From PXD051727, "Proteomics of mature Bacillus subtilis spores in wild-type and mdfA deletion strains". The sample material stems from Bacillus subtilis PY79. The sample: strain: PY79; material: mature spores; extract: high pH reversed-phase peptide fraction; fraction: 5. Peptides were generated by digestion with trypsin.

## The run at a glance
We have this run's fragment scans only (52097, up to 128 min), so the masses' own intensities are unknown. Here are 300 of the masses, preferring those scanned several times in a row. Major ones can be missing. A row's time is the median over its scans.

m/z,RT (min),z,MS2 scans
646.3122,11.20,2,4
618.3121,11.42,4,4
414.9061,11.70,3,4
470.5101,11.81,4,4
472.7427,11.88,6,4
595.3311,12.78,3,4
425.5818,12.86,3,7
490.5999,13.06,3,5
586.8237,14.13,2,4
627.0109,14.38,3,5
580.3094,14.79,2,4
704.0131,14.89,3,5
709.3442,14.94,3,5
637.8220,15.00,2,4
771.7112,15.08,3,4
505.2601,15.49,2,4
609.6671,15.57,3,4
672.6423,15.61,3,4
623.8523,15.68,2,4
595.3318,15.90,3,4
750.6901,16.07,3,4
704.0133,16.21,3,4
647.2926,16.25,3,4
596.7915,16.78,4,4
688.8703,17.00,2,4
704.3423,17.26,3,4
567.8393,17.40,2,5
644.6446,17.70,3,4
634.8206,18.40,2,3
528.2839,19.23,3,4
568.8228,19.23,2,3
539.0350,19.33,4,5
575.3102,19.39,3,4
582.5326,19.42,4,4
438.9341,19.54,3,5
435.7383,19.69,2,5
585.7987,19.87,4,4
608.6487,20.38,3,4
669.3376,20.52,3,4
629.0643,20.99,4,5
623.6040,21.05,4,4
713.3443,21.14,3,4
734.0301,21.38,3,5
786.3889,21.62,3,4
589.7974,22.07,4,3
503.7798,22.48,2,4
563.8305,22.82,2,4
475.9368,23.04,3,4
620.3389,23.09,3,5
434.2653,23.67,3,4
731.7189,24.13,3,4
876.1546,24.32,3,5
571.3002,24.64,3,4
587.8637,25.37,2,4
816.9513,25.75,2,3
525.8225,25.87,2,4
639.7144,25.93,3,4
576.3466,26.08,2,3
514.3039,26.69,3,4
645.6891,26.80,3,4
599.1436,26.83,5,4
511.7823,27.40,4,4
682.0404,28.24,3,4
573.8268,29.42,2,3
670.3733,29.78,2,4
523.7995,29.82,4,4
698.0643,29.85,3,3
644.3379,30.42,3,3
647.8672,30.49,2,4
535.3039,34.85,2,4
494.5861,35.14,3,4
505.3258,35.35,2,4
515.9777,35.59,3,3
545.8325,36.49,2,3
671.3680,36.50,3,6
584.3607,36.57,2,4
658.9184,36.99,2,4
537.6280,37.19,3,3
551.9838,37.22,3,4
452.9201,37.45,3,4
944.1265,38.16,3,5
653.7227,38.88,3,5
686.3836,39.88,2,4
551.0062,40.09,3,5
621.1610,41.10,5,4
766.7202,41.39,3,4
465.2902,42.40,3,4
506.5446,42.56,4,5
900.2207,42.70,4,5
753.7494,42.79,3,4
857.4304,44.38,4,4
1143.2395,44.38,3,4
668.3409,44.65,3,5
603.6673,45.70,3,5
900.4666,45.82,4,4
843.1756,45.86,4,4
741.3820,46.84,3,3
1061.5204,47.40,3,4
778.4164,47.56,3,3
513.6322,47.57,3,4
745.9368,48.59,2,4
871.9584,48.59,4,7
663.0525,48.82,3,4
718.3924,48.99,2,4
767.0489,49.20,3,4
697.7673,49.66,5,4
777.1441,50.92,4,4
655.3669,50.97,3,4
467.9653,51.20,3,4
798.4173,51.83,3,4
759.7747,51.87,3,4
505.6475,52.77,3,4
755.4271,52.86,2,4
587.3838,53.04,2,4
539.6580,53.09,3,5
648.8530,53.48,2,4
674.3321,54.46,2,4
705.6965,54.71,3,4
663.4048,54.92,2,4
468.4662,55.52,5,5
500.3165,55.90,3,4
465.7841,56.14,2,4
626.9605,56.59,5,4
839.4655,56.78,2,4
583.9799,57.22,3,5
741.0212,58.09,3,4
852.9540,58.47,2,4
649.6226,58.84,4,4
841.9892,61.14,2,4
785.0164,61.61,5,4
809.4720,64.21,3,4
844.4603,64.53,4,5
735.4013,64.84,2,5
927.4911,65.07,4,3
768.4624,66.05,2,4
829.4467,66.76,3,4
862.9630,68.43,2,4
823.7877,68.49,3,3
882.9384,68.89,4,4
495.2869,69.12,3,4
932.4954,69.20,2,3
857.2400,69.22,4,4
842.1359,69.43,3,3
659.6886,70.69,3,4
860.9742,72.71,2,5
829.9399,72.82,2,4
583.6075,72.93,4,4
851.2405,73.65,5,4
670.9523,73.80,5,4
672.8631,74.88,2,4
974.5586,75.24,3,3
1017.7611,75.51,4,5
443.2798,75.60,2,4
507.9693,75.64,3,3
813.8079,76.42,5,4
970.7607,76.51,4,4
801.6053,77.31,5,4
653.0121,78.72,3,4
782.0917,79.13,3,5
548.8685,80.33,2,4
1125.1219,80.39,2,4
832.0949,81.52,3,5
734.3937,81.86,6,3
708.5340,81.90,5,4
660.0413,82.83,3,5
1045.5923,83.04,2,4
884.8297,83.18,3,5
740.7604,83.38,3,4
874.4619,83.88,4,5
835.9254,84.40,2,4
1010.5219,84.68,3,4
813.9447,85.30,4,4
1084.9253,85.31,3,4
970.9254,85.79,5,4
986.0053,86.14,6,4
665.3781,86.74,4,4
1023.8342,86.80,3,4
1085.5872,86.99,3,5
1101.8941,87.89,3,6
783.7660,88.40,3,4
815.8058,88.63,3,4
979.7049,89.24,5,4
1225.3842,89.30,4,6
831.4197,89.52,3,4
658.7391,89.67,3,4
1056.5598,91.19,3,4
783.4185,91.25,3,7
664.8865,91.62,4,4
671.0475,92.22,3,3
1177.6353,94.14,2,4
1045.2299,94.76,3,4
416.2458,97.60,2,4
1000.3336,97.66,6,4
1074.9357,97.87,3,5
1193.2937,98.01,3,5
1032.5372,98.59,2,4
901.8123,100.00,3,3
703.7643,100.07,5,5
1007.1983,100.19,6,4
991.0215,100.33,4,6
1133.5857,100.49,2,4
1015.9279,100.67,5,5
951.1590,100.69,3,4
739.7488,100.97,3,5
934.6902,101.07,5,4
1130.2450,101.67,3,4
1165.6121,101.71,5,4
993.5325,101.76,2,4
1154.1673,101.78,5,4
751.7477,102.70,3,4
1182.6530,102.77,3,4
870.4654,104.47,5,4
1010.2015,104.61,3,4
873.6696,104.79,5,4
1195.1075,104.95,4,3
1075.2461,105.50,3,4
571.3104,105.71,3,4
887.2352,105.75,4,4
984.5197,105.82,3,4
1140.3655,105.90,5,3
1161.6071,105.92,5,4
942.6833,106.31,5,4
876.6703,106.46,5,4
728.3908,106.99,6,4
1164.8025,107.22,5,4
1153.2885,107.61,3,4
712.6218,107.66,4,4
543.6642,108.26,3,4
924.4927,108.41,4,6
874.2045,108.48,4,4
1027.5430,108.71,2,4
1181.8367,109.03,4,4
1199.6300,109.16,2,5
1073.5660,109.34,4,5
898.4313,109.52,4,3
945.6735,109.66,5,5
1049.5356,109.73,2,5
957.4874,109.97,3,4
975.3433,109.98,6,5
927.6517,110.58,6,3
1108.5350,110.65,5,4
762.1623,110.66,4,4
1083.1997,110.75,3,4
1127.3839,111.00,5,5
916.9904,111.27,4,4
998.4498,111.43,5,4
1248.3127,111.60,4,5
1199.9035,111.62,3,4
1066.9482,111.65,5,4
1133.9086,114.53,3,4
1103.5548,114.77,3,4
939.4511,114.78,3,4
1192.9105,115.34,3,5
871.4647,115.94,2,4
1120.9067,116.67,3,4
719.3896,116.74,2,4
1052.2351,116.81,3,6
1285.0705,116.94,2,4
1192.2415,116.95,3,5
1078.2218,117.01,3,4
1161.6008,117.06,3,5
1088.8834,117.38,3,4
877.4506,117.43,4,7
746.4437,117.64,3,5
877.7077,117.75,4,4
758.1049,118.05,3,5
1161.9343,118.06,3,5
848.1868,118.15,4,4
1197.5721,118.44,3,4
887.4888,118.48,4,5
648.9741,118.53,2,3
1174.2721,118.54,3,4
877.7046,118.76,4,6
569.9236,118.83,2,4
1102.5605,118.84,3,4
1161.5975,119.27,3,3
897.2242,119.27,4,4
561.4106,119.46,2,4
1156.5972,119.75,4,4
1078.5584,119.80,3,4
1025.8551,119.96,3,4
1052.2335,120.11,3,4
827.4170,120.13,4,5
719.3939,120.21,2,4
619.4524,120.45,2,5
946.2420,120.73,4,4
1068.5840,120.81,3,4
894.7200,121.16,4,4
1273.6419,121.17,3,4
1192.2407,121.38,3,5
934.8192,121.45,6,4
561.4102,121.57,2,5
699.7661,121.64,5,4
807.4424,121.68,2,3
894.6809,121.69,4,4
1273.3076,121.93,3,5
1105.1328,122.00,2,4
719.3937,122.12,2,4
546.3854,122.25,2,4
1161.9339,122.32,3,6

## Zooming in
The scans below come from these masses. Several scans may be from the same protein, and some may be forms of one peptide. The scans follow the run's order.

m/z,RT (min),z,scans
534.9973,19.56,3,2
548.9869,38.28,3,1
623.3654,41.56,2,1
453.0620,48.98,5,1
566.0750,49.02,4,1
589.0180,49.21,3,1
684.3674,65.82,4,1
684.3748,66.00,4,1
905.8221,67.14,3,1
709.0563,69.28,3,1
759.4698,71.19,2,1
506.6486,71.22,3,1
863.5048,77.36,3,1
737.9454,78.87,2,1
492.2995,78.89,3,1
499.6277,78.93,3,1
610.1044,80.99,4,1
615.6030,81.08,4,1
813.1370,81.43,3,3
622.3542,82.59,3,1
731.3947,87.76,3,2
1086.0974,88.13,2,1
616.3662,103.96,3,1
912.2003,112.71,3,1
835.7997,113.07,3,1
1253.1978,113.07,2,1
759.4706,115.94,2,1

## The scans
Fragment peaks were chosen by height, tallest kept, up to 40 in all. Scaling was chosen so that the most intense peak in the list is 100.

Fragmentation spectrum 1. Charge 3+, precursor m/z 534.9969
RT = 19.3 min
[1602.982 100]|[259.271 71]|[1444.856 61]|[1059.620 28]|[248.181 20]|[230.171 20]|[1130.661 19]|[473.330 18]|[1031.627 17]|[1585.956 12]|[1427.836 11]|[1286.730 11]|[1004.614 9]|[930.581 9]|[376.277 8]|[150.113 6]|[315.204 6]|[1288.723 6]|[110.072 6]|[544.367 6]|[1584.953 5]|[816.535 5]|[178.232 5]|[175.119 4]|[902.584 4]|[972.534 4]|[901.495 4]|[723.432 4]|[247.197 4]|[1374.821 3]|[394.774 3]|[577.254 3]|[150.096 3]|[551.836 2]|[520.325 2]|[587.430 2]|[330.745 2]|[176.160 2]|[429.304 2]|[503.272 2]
Peaks accounted for:
376.28  y1
473.33  y2
544.37  y3
587.43  b1
816.54  b3
930.58  b4
1059.62  b5
1130.66  b6
902.58  a4
1031.63  a5
1602.98  prec
230.17  intact tag
Proposed sequence: (+229.16)-K(+229.16)TQNEAPK(+229.16)
Estimated confidence: 99%
From: Quinol oxidase subunit 2 (qoxA, P34957)

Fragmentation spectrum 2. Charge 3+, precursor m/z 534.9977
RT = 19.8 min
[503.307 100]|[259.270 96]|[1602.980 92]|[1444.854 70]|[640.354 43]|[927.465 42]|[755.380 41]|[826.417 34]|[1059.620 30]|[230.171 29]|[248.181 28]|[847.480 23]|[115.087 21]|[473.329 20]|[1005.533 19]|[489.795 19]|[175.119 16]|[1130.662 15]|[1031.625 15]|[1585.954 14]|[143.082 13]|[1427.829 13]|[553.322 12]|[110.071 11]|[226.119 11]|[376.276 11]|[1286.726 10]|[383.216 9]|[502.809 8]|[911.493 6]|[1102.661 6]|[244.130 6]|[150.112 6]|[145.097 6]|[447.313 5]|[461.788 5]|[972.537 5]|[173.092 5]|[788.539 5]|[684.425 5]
Same precursor as scan 1. The peaks in common include scan 1's b5, b6, y1 and y2.
Peaks accounted for:
376.28  y1
473.33  y2
1059.62  b5
1130.66  b6
788.54  a3
1031.63  a5
1102.66  a6
1602.98  prec
230.17  intact tag
Proposed sequence: (+229.16)-K(+229.16)TQNEAPK(+229.16)
Estimated confidence: 90%
From: Quinol oxidase subunit 2 (qoxA, P34957)

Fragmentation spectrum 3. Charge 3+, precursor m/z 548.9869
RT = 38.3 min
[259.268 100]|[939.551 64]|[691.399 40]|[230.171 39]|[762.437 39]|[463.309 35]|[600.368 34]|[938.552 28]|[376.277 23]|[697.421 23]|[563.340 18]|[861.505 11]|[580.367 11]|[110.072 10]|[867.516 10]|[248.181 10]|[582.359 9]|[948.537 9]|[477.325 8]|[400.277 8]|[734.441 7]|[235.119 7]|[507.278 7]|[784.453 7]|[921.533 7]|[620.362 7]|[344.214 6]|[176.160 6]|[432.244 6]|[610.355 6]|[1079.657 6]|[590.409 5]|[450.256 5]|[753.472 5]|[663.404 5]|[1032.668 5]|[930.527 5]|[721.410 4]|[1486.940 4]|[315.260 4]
Peaks accounted for:
376.28  y1
463.31  y2
600.37  y3
697.42  y4
784.45  y5
400.28  b2
563.34  b3
691.40  b4
762.44  b5
861.51  b6
948.54  b7
582.36  y3-H2O
930.53  b7-H2O
315.26  a1
663.40  a4
734.44  a5
235.12  int(PH)
110.07  imm H
230.17  intact tag
Proposed sequence: (+229.16)-LGYQAVSPHSK(+229.16)
Estimated confidence: 99%
From: Quinol oxidase subunit 2 (qoxA, P34957)

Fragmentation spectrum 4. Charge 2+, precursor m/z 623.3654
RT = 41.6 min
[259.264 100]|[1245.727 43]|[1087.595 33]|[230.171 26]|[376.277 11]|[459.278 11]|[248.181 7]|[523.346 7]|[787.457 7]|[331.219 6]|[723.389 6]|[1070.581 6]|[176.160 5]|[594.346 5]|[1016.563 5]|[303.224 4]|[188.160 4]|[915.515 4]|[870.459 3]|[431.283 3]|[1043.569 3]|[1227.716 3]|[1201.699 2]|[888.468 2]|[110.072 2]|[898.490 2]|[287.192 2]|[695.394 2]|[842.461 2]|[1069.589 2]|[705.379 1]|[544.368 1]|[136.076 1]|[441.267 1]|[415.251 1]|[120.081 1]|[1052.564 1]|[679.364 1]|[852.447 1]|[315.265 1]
Against scan 1, the neutral mass is about 357.25 Da lighter. Shared peaks include that scan's y1 and y3. Moved by the same mass: scan 1's b3 to 459.28 (b2 here).
Peaks accounted for:
376.28  y1
544.37  y3
787.46  y5
915.52  y6
331.22  b1
459.28  b2
870.46  b6
898.49  y6-NH3
441.27  b2-H2O
852.45  b6-H2O
303.22  a1
431.28  a2
842.46  a6
1245.73  prec
230.17  intact tag
Proposed sequence: (+229.16)-TQNEAPK(+229.16)
Estimated confidence: 95%
From: Quinol oxidase subunit 2 (qoxA, P34957)

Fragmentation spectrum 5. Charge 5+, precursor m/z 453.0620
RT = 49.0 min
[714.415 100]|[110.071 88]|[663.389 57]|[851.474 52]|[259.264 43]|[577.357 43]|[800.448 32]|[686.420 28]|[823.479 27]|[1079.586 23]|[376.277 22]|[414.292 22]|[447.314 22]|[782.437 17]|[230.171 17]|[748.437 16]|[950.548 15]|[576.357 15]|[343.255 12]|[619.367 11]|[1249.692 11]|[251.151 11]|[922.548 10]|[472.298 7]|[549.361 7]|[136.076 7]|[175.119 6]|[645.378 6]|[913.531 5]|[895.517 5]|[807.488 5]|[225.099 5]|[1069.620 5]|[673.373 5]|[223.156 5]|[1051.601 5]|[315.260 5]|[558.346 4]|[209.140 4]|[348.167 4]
Peaks accounted for:
376.28  y1
447.31  y2
576.36  y3
663.39  y4
800.45  y5
913.53  y6
1069.62  y8
343.26  b1
414.29  b2
577.36  b3
714.42  b4
851.47  b5
950.55  b6
1079.59  b7
1249.69  b9
558.35  y3-H2O
645.38  y4-H2O
782.44  y5-H2O
895.52  y6-H2O
315.26  a1
549.36  a3
686.42  a4
823.48  a5
922.55  a6
223.16  int(LH-CO)
225.10  int(HS)
251.15  int(LH)
110.07  imm H
136.08  imm Y
230.17  intact tag
Proposed sequence: (+229.16)-LAYHHVELGVLHSEAK(+229.16)
Estimated confidence: 99%
From: Probable ATP-dependent RNA helicase YfmL (yfmL, O34750)

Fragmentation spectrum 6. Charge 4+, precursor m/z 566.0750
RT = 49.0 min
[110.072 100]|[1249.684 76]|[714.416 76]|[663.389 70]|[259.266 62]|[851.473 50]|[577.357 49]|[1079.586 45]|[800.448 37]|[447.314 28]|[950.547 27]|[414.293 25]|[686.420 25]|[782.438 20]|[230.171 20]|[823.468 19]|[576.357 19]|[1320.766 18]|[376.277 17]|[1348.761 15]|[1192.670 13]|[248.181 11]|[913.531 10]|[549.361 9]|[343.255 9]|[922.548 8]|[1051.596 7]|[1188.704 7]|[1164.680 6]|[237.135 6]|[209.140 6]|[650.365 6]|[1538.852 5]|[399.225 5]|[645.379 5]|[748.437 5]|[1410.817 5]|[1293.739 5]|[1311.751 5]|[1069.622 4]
The same neutral mass as scan 5, at another charge and at about the same time. Shared peaks include scan 5's b9, y1, y2, y3, y4, y5, y6 and y8.
Peaks accounted for:
376.28  y1
447.31  y2
576.36  y3
663.39  y4
800.45  y5
913.53  y6
1069.62  y8
1311.75  y10
1410.82  y11
343.26  b1
414.29  b2
577.36  b3
714.42  b4
851.47  b5
950.55  b6
1079.59  b7
1192.67  b8
1249.68  b9
1348.76  b10
645.38  y4-H2O
782.44  y5-H2O
1293.74  y10-H2O
549.36  a3
686.42  a4
922.55  a6
1051.60  a7
1164.68  a8
1320.77  a10
209.14  int(HV-CO)
237.14  int(HV)
399.23  int(VELG)
110.07  imm H
230.17  intact tag
Proposed sequence: (+229.16)-LAYHHVELGVLHSEAK(+229.16)
Estimated confidence: 99%
From: Probable ATP-dependent RNA helicase YfmL (yfmL, O34750)

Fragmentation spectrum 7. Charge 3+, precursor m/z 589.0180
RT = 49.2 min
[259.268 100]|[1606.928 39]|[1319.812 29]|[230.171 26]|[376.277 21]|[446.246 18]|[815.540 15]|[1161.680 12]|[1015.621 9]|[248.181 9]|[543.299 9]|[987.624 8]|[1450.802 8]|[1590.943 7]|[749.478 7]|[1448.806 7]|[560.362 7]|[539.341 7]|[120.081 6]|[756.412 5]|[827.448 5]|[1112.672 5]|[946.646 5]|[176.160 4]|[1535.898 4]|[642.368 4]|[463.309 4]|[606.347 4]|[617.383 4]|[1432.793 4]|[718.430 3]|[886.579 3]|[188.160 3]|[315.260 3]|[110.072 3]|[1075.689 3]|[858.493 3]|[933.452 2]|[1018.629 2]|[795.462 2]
Peaks accounted for:
376.28  y1
946.65  y4
1075.69  y5
1319.81  y7
446.25  b2
543.30  b3
933.45  b6
120.08  imm F
230.17  intact tag
Proposed sequence: (+229.16)-TDPFENVK(+229.16)K(+229.16)
Estimated confidence: 99%
From: Quinol oxidase subunit 2 (qoxA, P34957)
Further peaks fit a co-eluting peptide: (+229.16)-SPEVNAFATGPSK(+229.16)/3 at m/z 588.33, with y2 463.31, y3 560.36, y4 617.38, b4 642.37, y5 718.43, b5 756.41, b6 827.45

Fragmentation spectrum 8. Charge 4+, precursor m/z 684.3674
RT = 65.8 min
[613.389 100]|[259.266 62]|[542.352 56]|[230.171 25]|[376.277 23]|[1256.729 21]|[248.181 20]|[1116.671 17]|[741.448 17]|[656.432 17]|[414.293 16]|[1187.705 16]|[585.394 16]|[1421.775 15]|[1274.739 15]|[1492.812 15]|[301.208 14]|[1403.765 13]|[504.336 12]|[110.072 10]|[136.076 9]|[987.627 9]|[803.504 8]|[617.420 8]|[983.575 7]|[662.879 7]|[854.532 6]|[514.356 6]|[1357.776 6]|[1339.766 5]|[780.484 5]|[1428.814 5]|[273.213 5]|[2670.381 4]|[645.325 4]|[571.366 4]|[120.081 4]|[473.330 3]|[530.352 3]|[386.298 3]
Peaks accounted for:
376.28  y1
504.34  y2
617.42  y3
780.48  y4
803.50  b3
987.63  b5
1116.67  b6
1187.71  b7
1274.74  b8
1421.78  b9
1492.81  b10
1256.73  b8-H2O
1357.78  b9-CH4SO
1403.77  b9-H2O
1428.81  b10-CH4SO
136.08  imm Y
230.17  intact tag
Proposed sequence: (+229.16)-K(+229.16)TDAIEASM(+15.99)AVSEM(+15.99)YLQK(+229.16)
Estimated confidence: 90%
From: Heptaprenyl diphosphate synthase component 2 (hepT, P31114)

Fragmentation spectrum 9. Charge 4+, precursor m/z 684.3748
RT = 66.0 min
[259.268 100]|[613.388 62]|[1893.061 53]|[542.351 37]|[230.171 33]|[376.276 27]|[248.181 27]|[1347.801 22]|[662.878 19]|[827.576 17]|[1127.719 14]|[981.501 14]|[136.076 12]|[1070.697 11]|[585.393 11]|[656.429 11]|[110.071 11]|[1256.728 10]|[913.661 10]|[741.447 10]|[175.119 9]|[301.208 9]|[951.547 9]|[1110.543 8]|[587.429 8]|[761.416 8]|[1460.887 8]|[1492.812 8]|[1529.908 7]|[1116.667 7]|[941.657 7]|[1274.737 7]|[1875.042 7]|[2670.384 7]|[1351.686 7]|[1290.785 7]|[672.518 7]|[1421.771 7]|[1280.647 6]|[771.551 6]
The same precursor as scan 8 and at about the same time. Recurring here: that scan's b6, b8, b9, b10 and y1.
Peaks accounted for:
376.28  y1
587.43  b1
1116.67  b6
1274.74  b8
1421.77  b9
1492.81  b10
1256.73  b8-H2O
136.08  imm Y
230.17  intact tag
Proposed sequence: (+229.16)-K(+229.16)TDAIEASM(+15.99)AVSEM(+15.99)YLQK(+229.16)
Estimated confidence: 90%
From: Heptaprenyl diphosphate synthase component 2 (hepT, P31114)
Further peaks fit a co-eluting peptide: (+229.16)-K(+229.16)IAGLEGYGLSISER/3 at m/z 684.40, with y1 175.12, y7 761.42, b3 771.55, b5 941.66, y9 981.50, b6 1070.70, y10 1110.54, b7 1127.72, y12 1280.65, b8 1290.79, b9 1347.80, y13 1351.69, b10 1460.89

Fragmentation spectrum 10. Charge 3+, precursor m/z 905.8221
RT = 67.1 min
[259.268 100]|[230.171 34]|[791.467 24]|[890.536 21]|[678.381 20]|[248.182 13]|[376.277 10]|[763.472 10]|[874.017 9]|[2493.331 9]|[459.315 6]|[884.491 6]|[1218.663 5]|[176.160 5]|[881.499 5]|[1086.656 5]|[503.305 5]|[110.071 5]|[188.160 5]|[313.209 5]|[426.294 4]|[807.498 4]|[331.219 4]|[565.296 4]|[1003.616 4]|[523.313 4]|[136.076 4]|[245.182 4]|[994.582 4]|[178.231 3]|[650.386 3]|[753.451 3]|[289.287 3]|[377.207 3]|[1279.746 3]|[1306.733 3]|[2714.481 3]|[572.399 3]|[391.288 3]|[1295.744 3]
Peaks accounted for: no ion series assigned
Proposed sequence: no reliable match

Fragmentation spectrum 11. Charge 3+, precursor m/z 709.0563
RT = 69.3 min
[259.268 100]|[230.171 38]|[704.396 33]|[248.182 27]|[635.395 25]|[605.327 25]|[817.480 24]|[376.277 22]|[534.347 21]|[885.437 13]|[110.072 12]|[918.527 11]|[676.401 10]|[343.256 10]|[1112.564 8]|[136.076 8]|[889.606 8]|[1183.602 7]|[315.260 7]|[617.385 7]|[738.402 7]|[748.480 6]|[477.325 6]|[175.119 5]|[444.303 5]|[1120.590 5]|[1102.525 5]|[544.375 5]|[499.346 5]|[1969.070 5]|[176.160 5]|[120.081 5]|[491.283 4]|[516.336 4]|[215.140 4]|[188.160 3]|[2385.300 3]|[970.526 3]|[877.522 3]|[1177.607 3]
Peaks accounted for:
376.28  y1
477.33  y2
534.35  y3
635.40  y4
748.48  y5
877.52  y6
491.28  b2
605.33  b3
704.40  b4
817.48  b5
918.53  b6
516.34  y3-H2O
617.39  y4-H2O
676.40  a4
120.08  imm F
230.17  intact tag
Proposed sequence: (+229.16)-FNNVLTSNGAEITGTK(+229.16) at M+1
Estimated confidence: 90%
From: Small ribosomal subunit protein bS6 (rpsF, P21468)

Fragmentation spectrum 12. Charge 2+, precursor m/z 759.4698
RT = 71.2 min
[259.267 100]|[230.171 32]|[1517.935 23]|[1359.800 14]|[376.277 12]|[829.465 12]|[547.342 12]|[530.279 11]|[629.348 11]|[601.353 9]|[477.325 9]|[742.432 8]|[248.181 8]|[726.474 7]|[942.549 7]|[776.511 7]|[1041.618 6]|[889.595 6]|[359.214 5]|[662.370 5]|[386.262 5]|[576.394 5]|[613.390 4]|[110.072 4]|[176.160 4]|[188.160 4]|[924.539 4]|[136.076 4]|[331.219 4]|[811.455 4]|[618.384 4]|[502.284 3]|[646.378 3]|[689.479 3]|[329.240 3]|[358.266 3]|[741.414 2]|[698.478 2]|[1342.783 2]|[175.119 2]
Peaks accounted for:
376.28  y1
477.33  y2
576.39  y3
689.48  y4
776.51  y5
889.60  y6
359.21  b1
530.28  b3
629.35  b4
742.43  b5
829.47  b6
942.55  b7
1041.62  b8
358.27  y1-H2O
811.46  b6-H2O
924.54  b7-H2O
331.22  a1
502.28  a3
601.35  a4
1517.94  prec
230.17  intact tag
Proposed sequence: (+229.16)-EGNVLSLVTK(+229.16)
Estimated confidence: 99%
From: Probable ATP-dependent RNA helicase YfmL (yfmL, O34750)

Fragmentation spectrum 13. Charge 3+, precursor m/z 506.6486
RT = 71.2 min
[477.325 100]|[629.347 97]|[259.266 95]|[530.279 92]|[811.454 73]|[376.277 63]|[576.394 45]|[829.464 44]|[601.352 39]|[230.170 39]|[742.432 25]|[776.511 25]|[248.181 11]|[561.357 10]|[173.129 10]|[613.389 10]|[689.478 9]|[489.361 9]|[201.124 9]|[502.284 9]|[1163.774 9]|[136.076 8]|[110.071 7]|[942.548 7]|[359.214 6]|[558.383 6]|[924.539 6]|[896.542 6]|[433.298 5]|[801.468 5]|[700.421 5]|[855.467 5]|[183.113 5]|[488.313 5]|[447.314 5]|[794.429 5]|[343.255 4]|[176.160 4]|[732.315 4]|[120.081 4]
The same neutral mass as scan 12, at another charge and at about the same time. Recurring here: that scan's b5, b6, b7, y1, y2, y3, y4 and y5.
Peaks accounted for:
376.28  y1
477.33  y2
576.39  y3
689.48  y4
776.51  y5
359.21  b1
530.28  b3
629.35  b4
742.43  b5
829.46  b6
942.55  b7
558.38  y3-H2O
811.45  b6-H2O
924.54  b7-H2O
502.28  a3
601.35  a4
801.47  a6
173.13  int(LS-CO)
183.11  int(LS-H2O)
201.12  int(LS)
230.17  intact tag
Proposed sequence: (+229.16)-EGNVLSLVTK(+229.16)
Estimated confidence: 99%
From: Probable ATP-dependent RNA helicase YfmL (yfmL, O34750)

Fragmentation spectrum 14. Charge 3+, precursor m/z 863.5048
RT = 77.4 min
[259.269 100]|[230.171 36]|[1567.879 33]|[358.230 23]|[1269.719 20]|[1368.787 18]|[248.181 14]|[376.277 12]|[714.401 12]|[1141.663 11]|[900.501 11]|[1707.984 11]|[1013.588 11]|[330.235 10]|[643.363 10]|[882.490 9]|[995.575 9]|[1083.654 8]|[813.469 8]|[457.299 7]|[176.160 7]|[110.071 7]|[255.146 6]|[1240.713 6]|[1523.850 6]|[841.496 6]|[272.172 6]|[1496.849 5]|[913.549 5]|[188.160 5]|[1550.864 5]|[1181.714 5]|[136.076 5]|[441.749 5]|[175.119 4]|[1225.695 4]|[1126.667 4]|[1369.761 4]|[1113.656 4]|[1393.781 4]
Peaks accounted for:
376.28  y1
995.58  b4-NH3
136.08  imm Y
230.17  intact tag
Proposed sequence: (+229.16)-K(+229.16)DFYQVETGITLNEIK(+229.16) at M+3
Estimated confidence: 55%
Lower-ranked matches: (+229.16)-EYDVK(+229.16)QVLLAGGVAANRGLR at M+1 10%
The evidence is split between these peptides.
From: 2-isopropylmalate synthase (leuA, P94565), if the peptide is right

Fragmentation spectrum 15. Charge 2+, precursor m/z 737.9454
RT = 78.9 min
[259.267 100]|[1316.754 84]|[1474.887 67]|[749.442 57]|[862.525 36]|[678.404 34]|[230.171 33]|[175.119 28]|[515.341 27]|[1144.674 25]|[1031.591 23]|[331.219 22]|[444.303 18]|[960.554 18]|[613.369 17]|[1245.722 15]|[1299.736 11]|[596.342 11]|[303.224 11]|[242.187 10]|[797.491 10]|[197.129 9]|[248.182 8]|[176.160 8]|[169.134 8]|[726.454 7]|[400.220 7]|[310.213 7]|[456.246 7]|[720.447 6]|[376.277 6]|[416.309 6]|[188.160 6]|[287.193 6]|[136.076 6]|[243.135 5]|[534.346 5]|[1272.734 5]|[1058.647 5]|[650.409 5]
Peaks accounted for:
175.12  y1
613.37  y5
726.45  y6
797.49  y7
960.55  y8
1031.59  y9
1144.67  y10
331.22  b1
444.30  b2
515.34  b3
678.40  b4
749.44  b5
862.53  b6
1058.65  b8
400.22  y3-NH3
596.34  y5-NH3
303.22  a1
416.31  a2
650.41  a4
1474.89  prec
169.13  int(PV-CO)
197.13  int(PV)
243.14  int(LE)
310.21  int(LPV)
136.08  imm Y
230.17  intact tag
Proposed sequence: (+229.16)-TLAYALPVLER
Estimated confidence: 99%
From: Probable ATP-dependent RNA helicase YfmL (yfmL, O34750)

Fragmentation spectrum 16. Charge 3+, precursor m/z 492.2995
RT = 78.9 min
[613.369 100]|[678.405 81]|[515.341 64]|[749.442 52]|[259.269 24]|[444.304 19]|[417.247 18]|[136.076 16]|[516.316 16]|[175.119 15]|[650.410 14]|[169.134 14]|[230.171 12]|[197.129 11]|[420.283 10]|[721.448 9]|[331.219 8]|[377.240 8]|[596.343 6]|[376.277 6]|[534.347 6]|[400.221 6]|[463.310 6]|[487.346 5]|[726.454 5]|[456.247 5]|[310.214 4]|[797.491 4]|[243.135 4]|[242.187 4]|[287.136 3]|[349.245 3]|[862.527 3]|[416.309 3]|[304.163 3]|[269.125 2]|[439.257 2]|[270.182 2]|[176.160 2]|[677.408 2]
Same neutral mass as scan 15, in a different charge state and at about the same time. Shared peaks include scan 15's b3, b4, b5, b6, y1, y5, y6 and y7.
Peaks accounted for:
175.12  y1
304.16  y2
417.25  y3
516.32  y4
613.37  y5
726.45  y6
797.49  y7
331.22  b1
444.30  b2
515.34  b3
678.41  b4
749.44  b5
862.53  b6
287.14  y2-NH3
400.22  y3-NH3
596.34  y5-NH3
416.31  a2
487.35  a3
650.41  a4
721.45  a5
169.13  int(PV-CO)
197.13  int(PV)
243.14  int(LE)
310.21  int(LPV)
439.26  int(PVLE)
136.08  imm Y
230.17  intact tag
Proposed sequence: (+229.16)-TLAYALPVLER
Estimated confidence: 99%
From: Probable ATP-dependent RNA helicase YfmL (yfmL, O34750)

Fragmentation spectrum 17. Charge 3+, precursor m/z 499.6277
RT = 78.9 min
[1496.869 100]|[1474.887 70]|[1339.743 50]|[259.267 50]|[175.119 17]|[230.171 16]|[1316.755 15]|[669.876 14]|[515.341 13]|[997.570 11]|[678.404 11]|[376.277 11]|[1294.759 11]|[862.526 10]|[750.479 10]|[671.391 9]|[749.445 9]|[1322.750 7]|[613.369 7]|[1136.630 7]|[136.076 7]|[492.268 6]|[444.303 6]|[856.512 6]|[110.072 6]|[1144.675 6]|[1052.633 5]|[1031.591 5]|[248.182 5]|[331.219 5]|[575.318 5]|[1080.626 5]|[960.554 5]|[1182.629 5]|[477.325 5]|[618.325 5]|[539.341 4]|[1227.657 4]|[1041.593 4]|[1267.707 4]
Against scan 16, the neutral mass is about 21.98 Da heavier. Shared peaks include that scan's b1, b2, b3, b4, b5, b6 and y1.
Peaks accounted for:
175.12  y1
331.22  b1
444.30  b2
515.34  b3
678.40  b4
749.45  b5
862.53  b6
1322.75  b10
618.33  y5-NH3
575.32  y10-NH3 2+
1294.76  a10
1496.87  prec
136.08  imm Y
230.17  intact tag
Proposed sequence: (+229.16)-TLAYALPVLER and a sodium ion in place of a proton (+21.982 Da), position not fixed by the fragments
Estimated confidence: 90%
From: Probable ATP-dependent RNA helicase YfmL (yfmL, O34750)

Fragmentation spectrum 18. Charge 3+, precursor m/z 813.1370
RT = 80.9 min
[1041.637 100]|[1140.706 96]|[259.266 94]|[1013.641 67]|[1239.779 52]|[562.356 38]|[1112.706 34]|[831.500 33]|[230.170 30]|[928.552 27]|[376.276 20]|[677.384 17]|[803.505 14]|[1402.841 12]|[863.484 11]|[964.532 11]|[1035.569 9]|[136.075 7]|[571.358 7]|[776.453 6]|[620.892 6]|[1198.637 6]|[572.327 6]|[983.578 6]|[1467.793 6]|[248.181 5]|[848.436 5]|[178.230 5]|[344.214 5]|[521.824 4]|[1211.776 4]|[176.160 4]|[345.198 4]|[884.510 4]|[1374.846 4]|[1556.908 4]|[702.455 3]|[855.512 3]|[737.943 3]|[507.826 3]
Peaks accounted for:
376.28  y1
562.36  y2
677.38  y3
776.45  y4
863.48  y5
964.53  y6
1035.57  y7
1198.64  y8
345.20  b1
702.46  b2
831.50  b3
928.55  b4
1041.64  b5
1140.71  b6
1239.78  b7
1402.84  b8
1556.91  b10-H2O
803.51  a3
1013.64  a5
1112.71  a6
1211.78  a7
1374.85  a8
136.08  imm Y
230.17  intact tag
Proposed sequence: (+229.16)-DK(+229.16)EPLVVYATSVDWK(+229.16)
Estimated confidence: 99%
From: Quinol oxidase subunit 2 (qoxA, P34957)

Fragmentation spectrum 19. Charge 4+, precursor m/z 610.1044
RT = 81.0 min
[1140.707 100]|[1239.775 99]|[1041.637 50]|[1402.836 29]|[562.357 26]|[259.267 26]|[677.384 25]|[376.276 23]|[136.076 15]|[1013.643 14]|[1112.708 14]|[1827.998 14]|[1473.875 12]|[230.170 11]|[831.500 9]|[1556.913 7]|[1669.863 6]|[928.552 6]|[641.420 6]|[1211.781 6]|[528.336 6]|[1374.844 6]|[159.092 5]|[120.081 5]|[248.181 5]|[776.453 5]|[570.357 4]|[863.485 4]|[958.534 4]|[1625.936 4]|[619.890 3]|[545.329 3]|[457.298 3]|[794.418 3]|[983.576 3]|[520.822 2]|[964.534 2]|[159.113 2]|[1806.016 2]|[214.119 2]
Same neutral mass as scan 18, in a different charge state and at about the same time. Recurring here: that scan's b7, b8, y1, y2, y3, y4, y5 and y6.
Peaks accounted for:
376.28  y1
562.36  y2
677.38  y3
776.45  y4
863.49  y5
964.53  y6
831.50  b3
928.55  b4
1041.64  b5
1140.71  b6
1239.78  b7
1402.84  b8
1473.88  b9
545.33  y2-NH3
1556.91  b10-H2O
1013.64  a5
1112.71  a6
1211.78  a7
1374.84  a8
136.08  imm Y
159.09  imm W
230.17  intact tag
Proposed sequence: (+229.16)-DK(+229.16)EPLVVYATSVDWK(+229.16)
Estimated confidence: 99%
From: Quinol oxidase subunit 2 (qoxA, P34957)

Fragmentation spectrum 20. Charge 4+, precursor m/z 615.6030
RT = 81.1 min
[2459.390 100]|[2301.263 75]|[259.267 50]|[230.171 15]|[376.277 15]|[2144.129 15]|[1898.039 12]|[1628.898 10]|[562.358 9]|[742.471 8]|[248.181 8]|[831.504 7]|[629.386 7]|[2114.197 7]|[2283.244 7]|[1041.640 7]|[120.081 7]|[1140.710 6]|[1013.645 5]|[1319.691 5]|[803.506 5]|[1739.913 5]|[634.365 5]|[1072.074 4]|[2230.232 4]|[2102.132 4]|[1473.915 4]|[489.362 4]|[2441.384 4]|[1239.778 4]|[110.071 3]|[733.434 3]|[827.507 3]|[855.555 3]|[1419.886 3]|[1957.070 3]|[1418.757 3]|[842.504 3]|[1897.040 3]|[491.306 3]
Peaks accounted for:
376.28  y1
562.36  y2
1319.69  y9
1418.76  y10
1628.90  y12
831.50  b3
1041.64  b5
1140.71  b6
1239.78  b7
1898.04  b13
1739.91  y13-H2O
803.51  a3
1013.65  a5
2459.39  prec
230.17  intact tag
Proposed sequence: (+229.16)-DK(+229.16)EPLVVYATSVDWK(+229.16) plus a sodium ion in place of a proton (+21.982 Da), site not determined
Estimated confidence: 40%
From: Quinol oxidase subunit 2 (qoxA, P34957), if the peptide is right

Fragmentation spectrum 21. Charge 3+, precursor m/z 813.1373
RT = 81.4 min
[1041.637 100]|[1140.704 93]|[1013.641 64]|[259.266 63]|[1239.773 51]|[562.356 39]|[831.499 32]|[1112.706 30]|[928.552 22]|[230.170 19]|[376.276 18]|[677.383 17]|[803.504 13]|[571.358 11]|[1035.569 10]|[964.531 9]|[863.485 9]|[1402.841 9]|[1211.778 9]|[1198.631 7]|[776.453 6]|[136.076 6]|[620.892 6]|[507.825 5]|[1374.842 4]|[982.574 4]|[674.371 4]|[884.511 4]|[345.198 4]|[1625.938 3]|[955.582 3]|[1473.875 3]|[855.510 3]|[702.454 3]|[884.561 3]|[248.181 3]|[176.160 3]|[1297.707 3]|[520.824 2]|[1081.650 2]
Same precursor as scan 18. Shared peaks include that scan's y1, y2, y3, y4, y5, y6, y7 and y8.
Peaks accounted for:
376.28  y1
562.36  y2
677.38  y3
776.45  y4
863.49  y5
964.53  y6
1035.57  y7
1198.63  y8
1297.71  y9
345.20  b1
702.45  b2
831.50  b3
928.55  b4
1041.64  b5
1140.70  b6
1239.77  b7
1402.84  b8
1473.88  b9
803.50  a3
1013.64  a5
1112.71  a6
1211.78  a7
1374.84  a8
136.08  imm Y
230.17  intact tag
Proposed sequence: (+229.16)-DK(+229.16)EPLVVYATSVDWK(+229.16)
Estimated confidence: 99%
From: Quinol oxidase subunit 2 (qoxA, P34957)

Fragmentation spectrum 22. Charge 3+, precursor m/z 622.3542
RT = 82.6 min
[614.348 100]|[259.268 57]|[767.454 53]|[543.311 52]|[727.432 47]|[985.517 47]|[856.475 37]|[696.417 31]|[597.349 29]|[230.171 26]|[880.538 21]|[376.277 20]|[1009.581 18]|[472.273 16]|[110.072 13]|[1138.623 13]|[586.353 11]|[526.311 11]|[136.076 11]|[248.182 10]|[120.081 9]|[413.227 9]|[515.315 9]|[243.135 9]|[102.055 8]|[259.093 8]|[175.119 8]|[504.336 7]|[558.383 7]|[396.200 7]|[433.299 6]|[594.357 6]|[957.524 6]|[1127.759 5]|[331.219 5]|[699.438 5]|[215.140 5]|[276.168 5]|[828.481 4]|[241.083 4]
Peaks accounted for:
175.12  y1
276.17  y2
413.23  y3
526.31  y4
597.35  y5
696.42  y6
767.45  y7
880.54  y8
1009.58  y9
1138.62  y10
472.27  b3
543.31  b4
614.35  b5
727.43  b6
856.48  b7
985.52  b8
396.20  y3-NH3
515.32  a4
586.35  a5
699.44  a6
828.48  a7
957.52  a8
215.14  int(LE-CO)
241.08  int(EE-H2O)
243.14  int(LE)
259.09  int(EE)
102.06  imm E
110.07  imm H
230.17  intact tag
Proposed sequence: (+229.16)-AGNAALEEIAVALHTR
Estimated confidence: 99%
From: 2-isopropylmalate synthase (leuA, P94565)

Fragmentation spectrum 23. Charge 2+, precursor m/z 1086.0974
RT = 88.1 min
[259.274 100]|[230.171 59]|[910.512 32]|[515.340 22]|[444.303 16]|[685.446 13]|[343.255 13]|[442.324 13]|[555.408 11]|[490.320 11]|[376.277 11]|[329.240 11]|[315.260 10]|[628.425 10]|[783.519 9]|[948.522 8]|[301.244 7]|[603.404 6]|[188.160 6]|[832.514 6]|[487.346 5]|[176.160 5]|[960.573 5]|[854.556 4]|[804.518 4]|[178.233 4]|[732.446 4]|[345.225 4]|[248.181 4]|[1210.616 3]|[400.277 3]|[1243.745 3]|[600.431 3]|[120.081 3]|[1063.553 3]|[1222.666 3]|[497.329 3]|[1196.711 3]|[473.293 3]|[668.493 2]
Peaks accounted for:
376.28  y1
490.32  y2
603.40  y3
732.45  y4
948.52  y6
1063.55  y7
1210.62  y8
343.26  b1
444.30  b2
515.34  b3
628.43  b4
685.45  b5
832.51  b6
960.57  b7
1222.67  b9
473.29  y2-NH3
497.33  b3-H2O
315.26  a1
487.35  a3
600.43  a4
804.52  a6
120.08  imm F
230.17  intact tag
Proposed sequence: (+229.16)-LTALGFQFDSEEINK(+229.16) at M+1
Estimated confidence: 99%
From: 2-isopropylmalate synthase (leuA, P94565)

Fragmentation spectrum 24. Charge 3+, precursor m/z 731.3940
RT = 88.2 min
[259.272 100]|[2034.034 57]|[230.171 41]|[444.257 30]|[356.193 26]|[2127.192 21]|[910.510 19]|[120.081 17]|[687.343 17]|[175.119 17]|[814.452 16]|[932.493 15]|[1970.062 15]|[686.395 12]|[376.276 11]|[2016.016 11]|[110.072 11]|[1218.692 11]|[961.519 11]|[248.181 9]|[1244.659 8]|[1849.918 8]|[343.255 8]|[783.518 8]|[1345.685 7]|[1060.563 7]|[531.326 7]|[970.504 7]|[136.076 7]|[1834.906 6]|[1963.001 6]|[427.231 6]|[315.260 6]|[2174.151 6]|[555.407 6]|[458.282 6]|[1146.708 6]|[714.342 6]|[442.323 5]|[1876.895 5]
Peaks accounted for: no ion series assigned
Proposed sequence: not identified

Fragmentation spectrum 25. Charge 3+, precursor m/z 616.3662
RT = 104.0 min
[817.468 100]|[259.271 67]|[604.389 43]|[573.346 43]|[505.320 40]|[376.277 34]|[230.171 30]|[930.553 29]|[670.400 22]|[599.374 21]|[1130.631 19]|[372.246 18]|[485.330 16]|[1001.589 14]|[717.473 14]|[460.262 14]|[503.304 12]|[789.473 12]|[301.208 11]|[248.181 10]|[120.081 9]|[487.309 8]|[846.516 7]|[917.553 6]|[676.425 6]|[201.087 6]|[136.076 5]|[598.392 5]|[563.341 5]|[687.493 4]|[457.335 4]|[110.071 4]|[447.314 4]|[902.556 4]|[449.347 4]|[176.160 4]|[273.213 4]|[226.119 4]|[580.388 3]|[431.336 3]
Peaks accounted for:
376.28  y1
505.32  y2
604.39  y3
717.47  y4
846.52  y5
917.55  y6
460.26  b2
573.35  b3
670.40  b4
817.47  b5
930.55  b6
1001.59  b7
1130.63  b8
487.31  y2-H2O
789.47  a5
902.56  a6
201.09  int(AE)
120.08  imm F
230.17  intact tag
Proposed sequence: (+229.16)-TELPFLAEIVEK(+229.16)
Estimated confidence: 90%
From: 2-isopropylmalate synthase (leuA, P94565)

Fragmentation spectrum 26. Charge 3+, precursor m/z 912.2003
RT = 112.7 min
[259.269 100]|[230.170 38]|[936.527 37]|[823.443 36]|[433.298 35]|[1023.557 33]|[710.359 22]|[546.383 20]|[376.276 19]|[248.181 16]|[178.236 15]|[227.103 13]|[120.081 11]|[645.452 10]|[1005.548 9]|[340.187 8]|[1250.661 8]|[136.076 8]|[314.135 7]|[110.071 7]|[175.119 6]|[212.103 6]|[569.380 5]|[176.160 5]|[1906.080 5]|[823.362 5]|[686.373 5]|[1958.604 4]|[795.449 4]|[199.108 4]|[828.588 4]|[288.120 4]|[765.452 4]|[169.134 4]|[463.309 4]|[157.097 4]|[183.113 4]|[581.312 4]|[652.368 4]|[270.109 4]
Peaks accounted for:
376.28  y1
433.30  y2
546.38  y3
645.45  y4
581.31  b3
710.36  b4
823.44  b5
936.53  b6
1023.56  b7
1005.55  b7-H2O
795.45  a5
157.10  int(VG)
199.11  int(PE-CO)
227.10  int(PE)
270.11  int(TAD-H2O)
288.12  int(TAD)
314.14  int(SPE)
340.19  int(PEL)
136.08  imm Y
230.17  intact tag
Proposed sequence: (+229.16)-STYEIISPELVGVTADALVLGK(+229.16) at M+1
Estimated confidence: 90%
From: 2-isopropylmalate synthase (leuA, P94565)

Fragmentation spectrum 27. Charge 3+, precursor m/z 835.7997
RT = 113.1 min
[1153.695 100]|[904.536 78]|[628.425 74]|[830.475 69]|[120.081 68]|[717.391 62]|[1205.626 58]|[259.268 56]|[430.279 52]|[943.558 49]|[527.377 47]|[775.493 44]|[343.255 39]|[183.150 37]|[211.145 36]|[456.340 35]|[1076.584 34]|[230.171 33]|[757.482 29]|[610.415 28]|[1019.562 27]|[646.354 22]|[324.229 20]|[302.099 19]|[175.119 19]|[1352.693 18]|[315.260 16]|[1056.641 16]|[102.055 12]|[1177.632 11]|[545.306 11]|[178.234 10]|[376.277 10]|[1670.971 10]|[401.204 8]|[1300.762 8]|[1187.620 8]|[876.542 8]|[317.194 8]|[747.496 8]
Peaks accounted for:
175.12  y1
317.19  y3
430.28  y4
545.31  y5
646.35  y6
717.39  y7
830.48  y8
943.56  y9
1056.64  y10
1153.70  y11
1300.76  y12
343.26  b1
456.34  b2
527.38  b3
628.43  b4
775.49  b5
904.54  b6
1019.56  b7
1076.58  b8
1205.63  b9
1352.69  b10
610.42  b4-H2O
757.48  b5-H2O
1187.62  b9-H2O
315.26  a1
747.50  a5
876.54  a6
1177.63  a9
183.15  int(PL-CO)
211.15  int(PL)
302.10  int(EDG)
324.23  int(PLL)
401.20  int(LATD)
102.06  imm E
120.08  imm F
230.17  intact tag
Proposed sequence: (+229.16)-IIATFEDGEFPLLLATDIAAR
Estimated confidence: 99%
From: Probable ATP-dependent RNA helicase YfmL (yfmL, O34750)

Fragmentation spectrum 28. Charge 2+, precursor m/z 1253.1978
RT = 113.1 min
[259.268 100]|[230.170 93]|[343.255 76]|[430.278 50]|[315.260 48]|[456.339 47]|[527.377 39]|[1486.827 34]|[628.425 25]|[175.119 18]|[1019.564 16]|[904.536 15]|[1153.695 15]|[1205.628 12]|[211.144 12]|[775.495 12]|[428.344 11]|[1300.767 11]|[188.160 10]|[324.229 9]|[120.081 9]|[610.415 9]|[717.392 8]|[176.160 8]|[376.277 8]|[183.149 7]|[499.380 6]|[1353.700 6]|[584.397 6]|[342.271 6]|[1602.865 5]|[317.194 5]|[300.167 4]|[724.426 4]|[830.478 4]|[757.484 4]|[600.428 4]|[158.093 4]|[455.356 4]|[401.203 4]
Same neutral mass as scan 27, in a different charge state and at about the same time. The peaks in common include scan 27's b9, y1, y3, y4, y7, y8, y11 and y12.
Peaks accounted for:
175.12  y1
317.19  y3
430.28  y4
717.39  y7
830.48  y8
1153.70  y11
1300.77  y12
1486.83  y14
343.26  b1
456.34  b2
527.38  b3
628.43  b4
775.50  b5
904.54  b6
1019.56  b7
1205.63  b9
158.09  y1-NH3
300.17  y3-NH3
610.42  b4-H2O
757.48  b5-H2O
315.26  a1
428.34  a2
499.38  a3
600.43  a4
183.15  int(PL-CO)
211.14  int(PL)
324.23  int(PLL)
401.20  int(LATD)
120.08  imm F
230.17  intact tag
Proposed sequence: (+229.16)-IIATFEDGEFPLLLATDIAAR
Estimated confidence: 99%
From: Probable ATP-dependent RNA helicase YfmL (yfmL, O34750)

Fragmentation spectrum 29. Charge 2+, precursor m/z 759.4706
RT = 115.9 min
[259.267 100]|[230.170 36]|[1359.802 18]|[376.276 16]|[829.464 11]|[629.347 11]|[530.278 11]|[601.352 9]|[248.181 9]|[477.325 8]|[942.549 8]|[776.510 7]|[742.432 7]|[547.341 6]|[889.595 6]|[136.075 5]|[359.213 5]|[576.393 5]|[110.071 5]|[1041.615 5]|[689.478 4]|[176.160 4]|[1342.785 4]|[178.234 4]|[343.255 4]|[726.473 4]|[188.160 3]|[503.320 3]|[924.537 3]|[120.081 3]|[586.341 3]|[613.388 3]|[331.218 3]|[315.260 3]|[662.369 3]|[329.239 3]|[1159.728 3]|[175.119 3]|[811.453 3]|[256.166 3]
The same precursor as scan 12, but 45 min later. Shared peaks include that scan's b7, b8, y1, y2, y3, y4, y5 and y6.
Peaks accounted for:
376.28  y1
477.33  y2
576.39  y3
689.48  y4
776.51  y5
889.60  y6
1159.73  y9
359.21  b1
530.28  b3
629.35  b4
742.43  b5
829.46  b6
942.55  b7
1041.62  b8
811.45  b6-H2O
924.54  b7-H2O
331.22  a1
601.35  a4
230.17  intact tag
Proposed sequence: (+229.16)-EGNVLSLVTK(+229.16)
Estimated confidence: 99%
From: Probable ATP-dependent RNA helicase YfmL (yfmL, O34750)

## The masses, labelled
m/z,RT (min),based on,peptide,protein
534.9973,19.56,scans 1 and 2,(+229.16)-K(+229.16)TQNEAPK(+229.16),qoxA
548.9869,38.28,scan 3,(+229.16)-LGYQAVSPHSK(+229.16),qoxA
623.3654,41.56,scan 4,(+229.16)-TQNEAPK(+229.16),qoxA
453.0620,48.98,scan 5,(+229.16)-LAYHHVELGVLHSEAK(+229.16),yfmL
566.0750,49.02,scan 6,(+229.16)-LAYHHVELGVLHSEAK(+229.16),yfmL
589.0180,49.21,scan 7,(+229.16)-TDPFENVK(+229.16)K(+229.16),qoxA
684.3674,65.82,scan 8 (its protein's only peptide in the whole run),(+229.16)-K(+229.16)TDAIEASM(+15.99)AVSEM(+15.99)YLQK(+229.16),hepT (rests on one peptide)
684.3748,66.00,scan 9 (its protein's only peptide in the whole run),(+229.16)-K(+229.16)TDAIEASM(+15.99)AVSEM(+15.99)YLQK(+229.16),hepT (rests on one peptide)
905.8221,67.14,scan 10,no label,-
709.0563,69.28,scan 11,(+229.16)-FNNVLTSNGAEITGTK(+229.16) at M+1,rpsF
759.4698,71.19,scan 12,(+229.16)-EGNVLSLVTK(+229.16),yfmL
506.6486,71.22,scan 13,(+229.16)-EGNVLSLVTK(+229.16),yfmL
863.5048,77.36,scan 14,(+229.16)-K(+229.16)DFYQVETGITLNEIK(+229.16) at M+3 (uncertain),"leuA, if the peptide is right"
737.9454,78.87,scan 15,(+229.16)-TLAYALPVLER,yfmL
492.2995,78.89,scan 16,(+229.16)-TLAYALPVLER,yfmL
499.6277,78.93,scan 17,"(+229.16)-TLAYALPVLER and a sodium ion in place of a proton (+21.982 Da), position not fixed by the fragments",yfmL
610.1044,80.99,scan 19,(+229.16)-DK(+229.16)EPLVVYATSVDWK(+229.16),qoxA
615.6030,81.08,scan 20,(+229.16)-DK(+229.16)EPLVVYATSVDWK(+229.16) + a sodium ion in place of a proton (+21.982 Da) (site open) (only a guess),"qoxA, if the peptide is right"
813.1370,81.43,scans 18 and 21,(+229.16)-DK(+229.16)EPLVVYATSVDWK(+229.16),qoxA
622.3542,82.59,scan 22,(+229.16)-AGNAALEEIAVALHTR,leuA
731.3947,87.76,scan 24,no label,-
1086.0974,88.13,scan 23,(+229.16)-LTALGFQFDSEEINK(+229.16) at M+1,leuA
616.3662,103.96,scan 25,(+229.16)-TELPFLAEIVEK(+229.16),leuA
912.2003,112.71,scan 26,(+229.16)-STYEIISPELVGVTADALVLGK(+229.16) at M+1,leuA
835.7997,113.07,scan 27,(+229.16)-IIATFEDGEFPLLLATDIAAR,yfmL
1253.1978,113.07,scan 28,(+229.16)-IIATFEDGEFPLLLATDIAAR,yfmL
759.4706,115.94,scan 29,(+229.16)-EGNVLSLVTK(+229.16),yfmL

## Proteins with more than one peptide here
- Scans 1, 2, 3, 4, 7, 18, 19 and 21: 5 peptides of Quinol oxidase subunit 2 (qoxA, P34957). These scans cover residues 127-141, 240-247 and 291-310 of its 321 residues. Scan 20 may belong here too.
- Scans 5, 6, 12, 13, 15, 16, 17, 27, 28 and 29: 4 peptides of Probable ATP-dependent RNA helicase YfmL (yfmL, O34750). These scans cover residues 55-65, 261-276, 283-303 and 337-346 of its 376 residues.
- Scans 22, 23, 25 and 26: 4 peptides of 2-isopropylmalate synthase (leuA, P94565). These scans cover residues 145-156, 235-250, 308-329 and 340-354 of its 518 residues. Scan 14 may belong here too.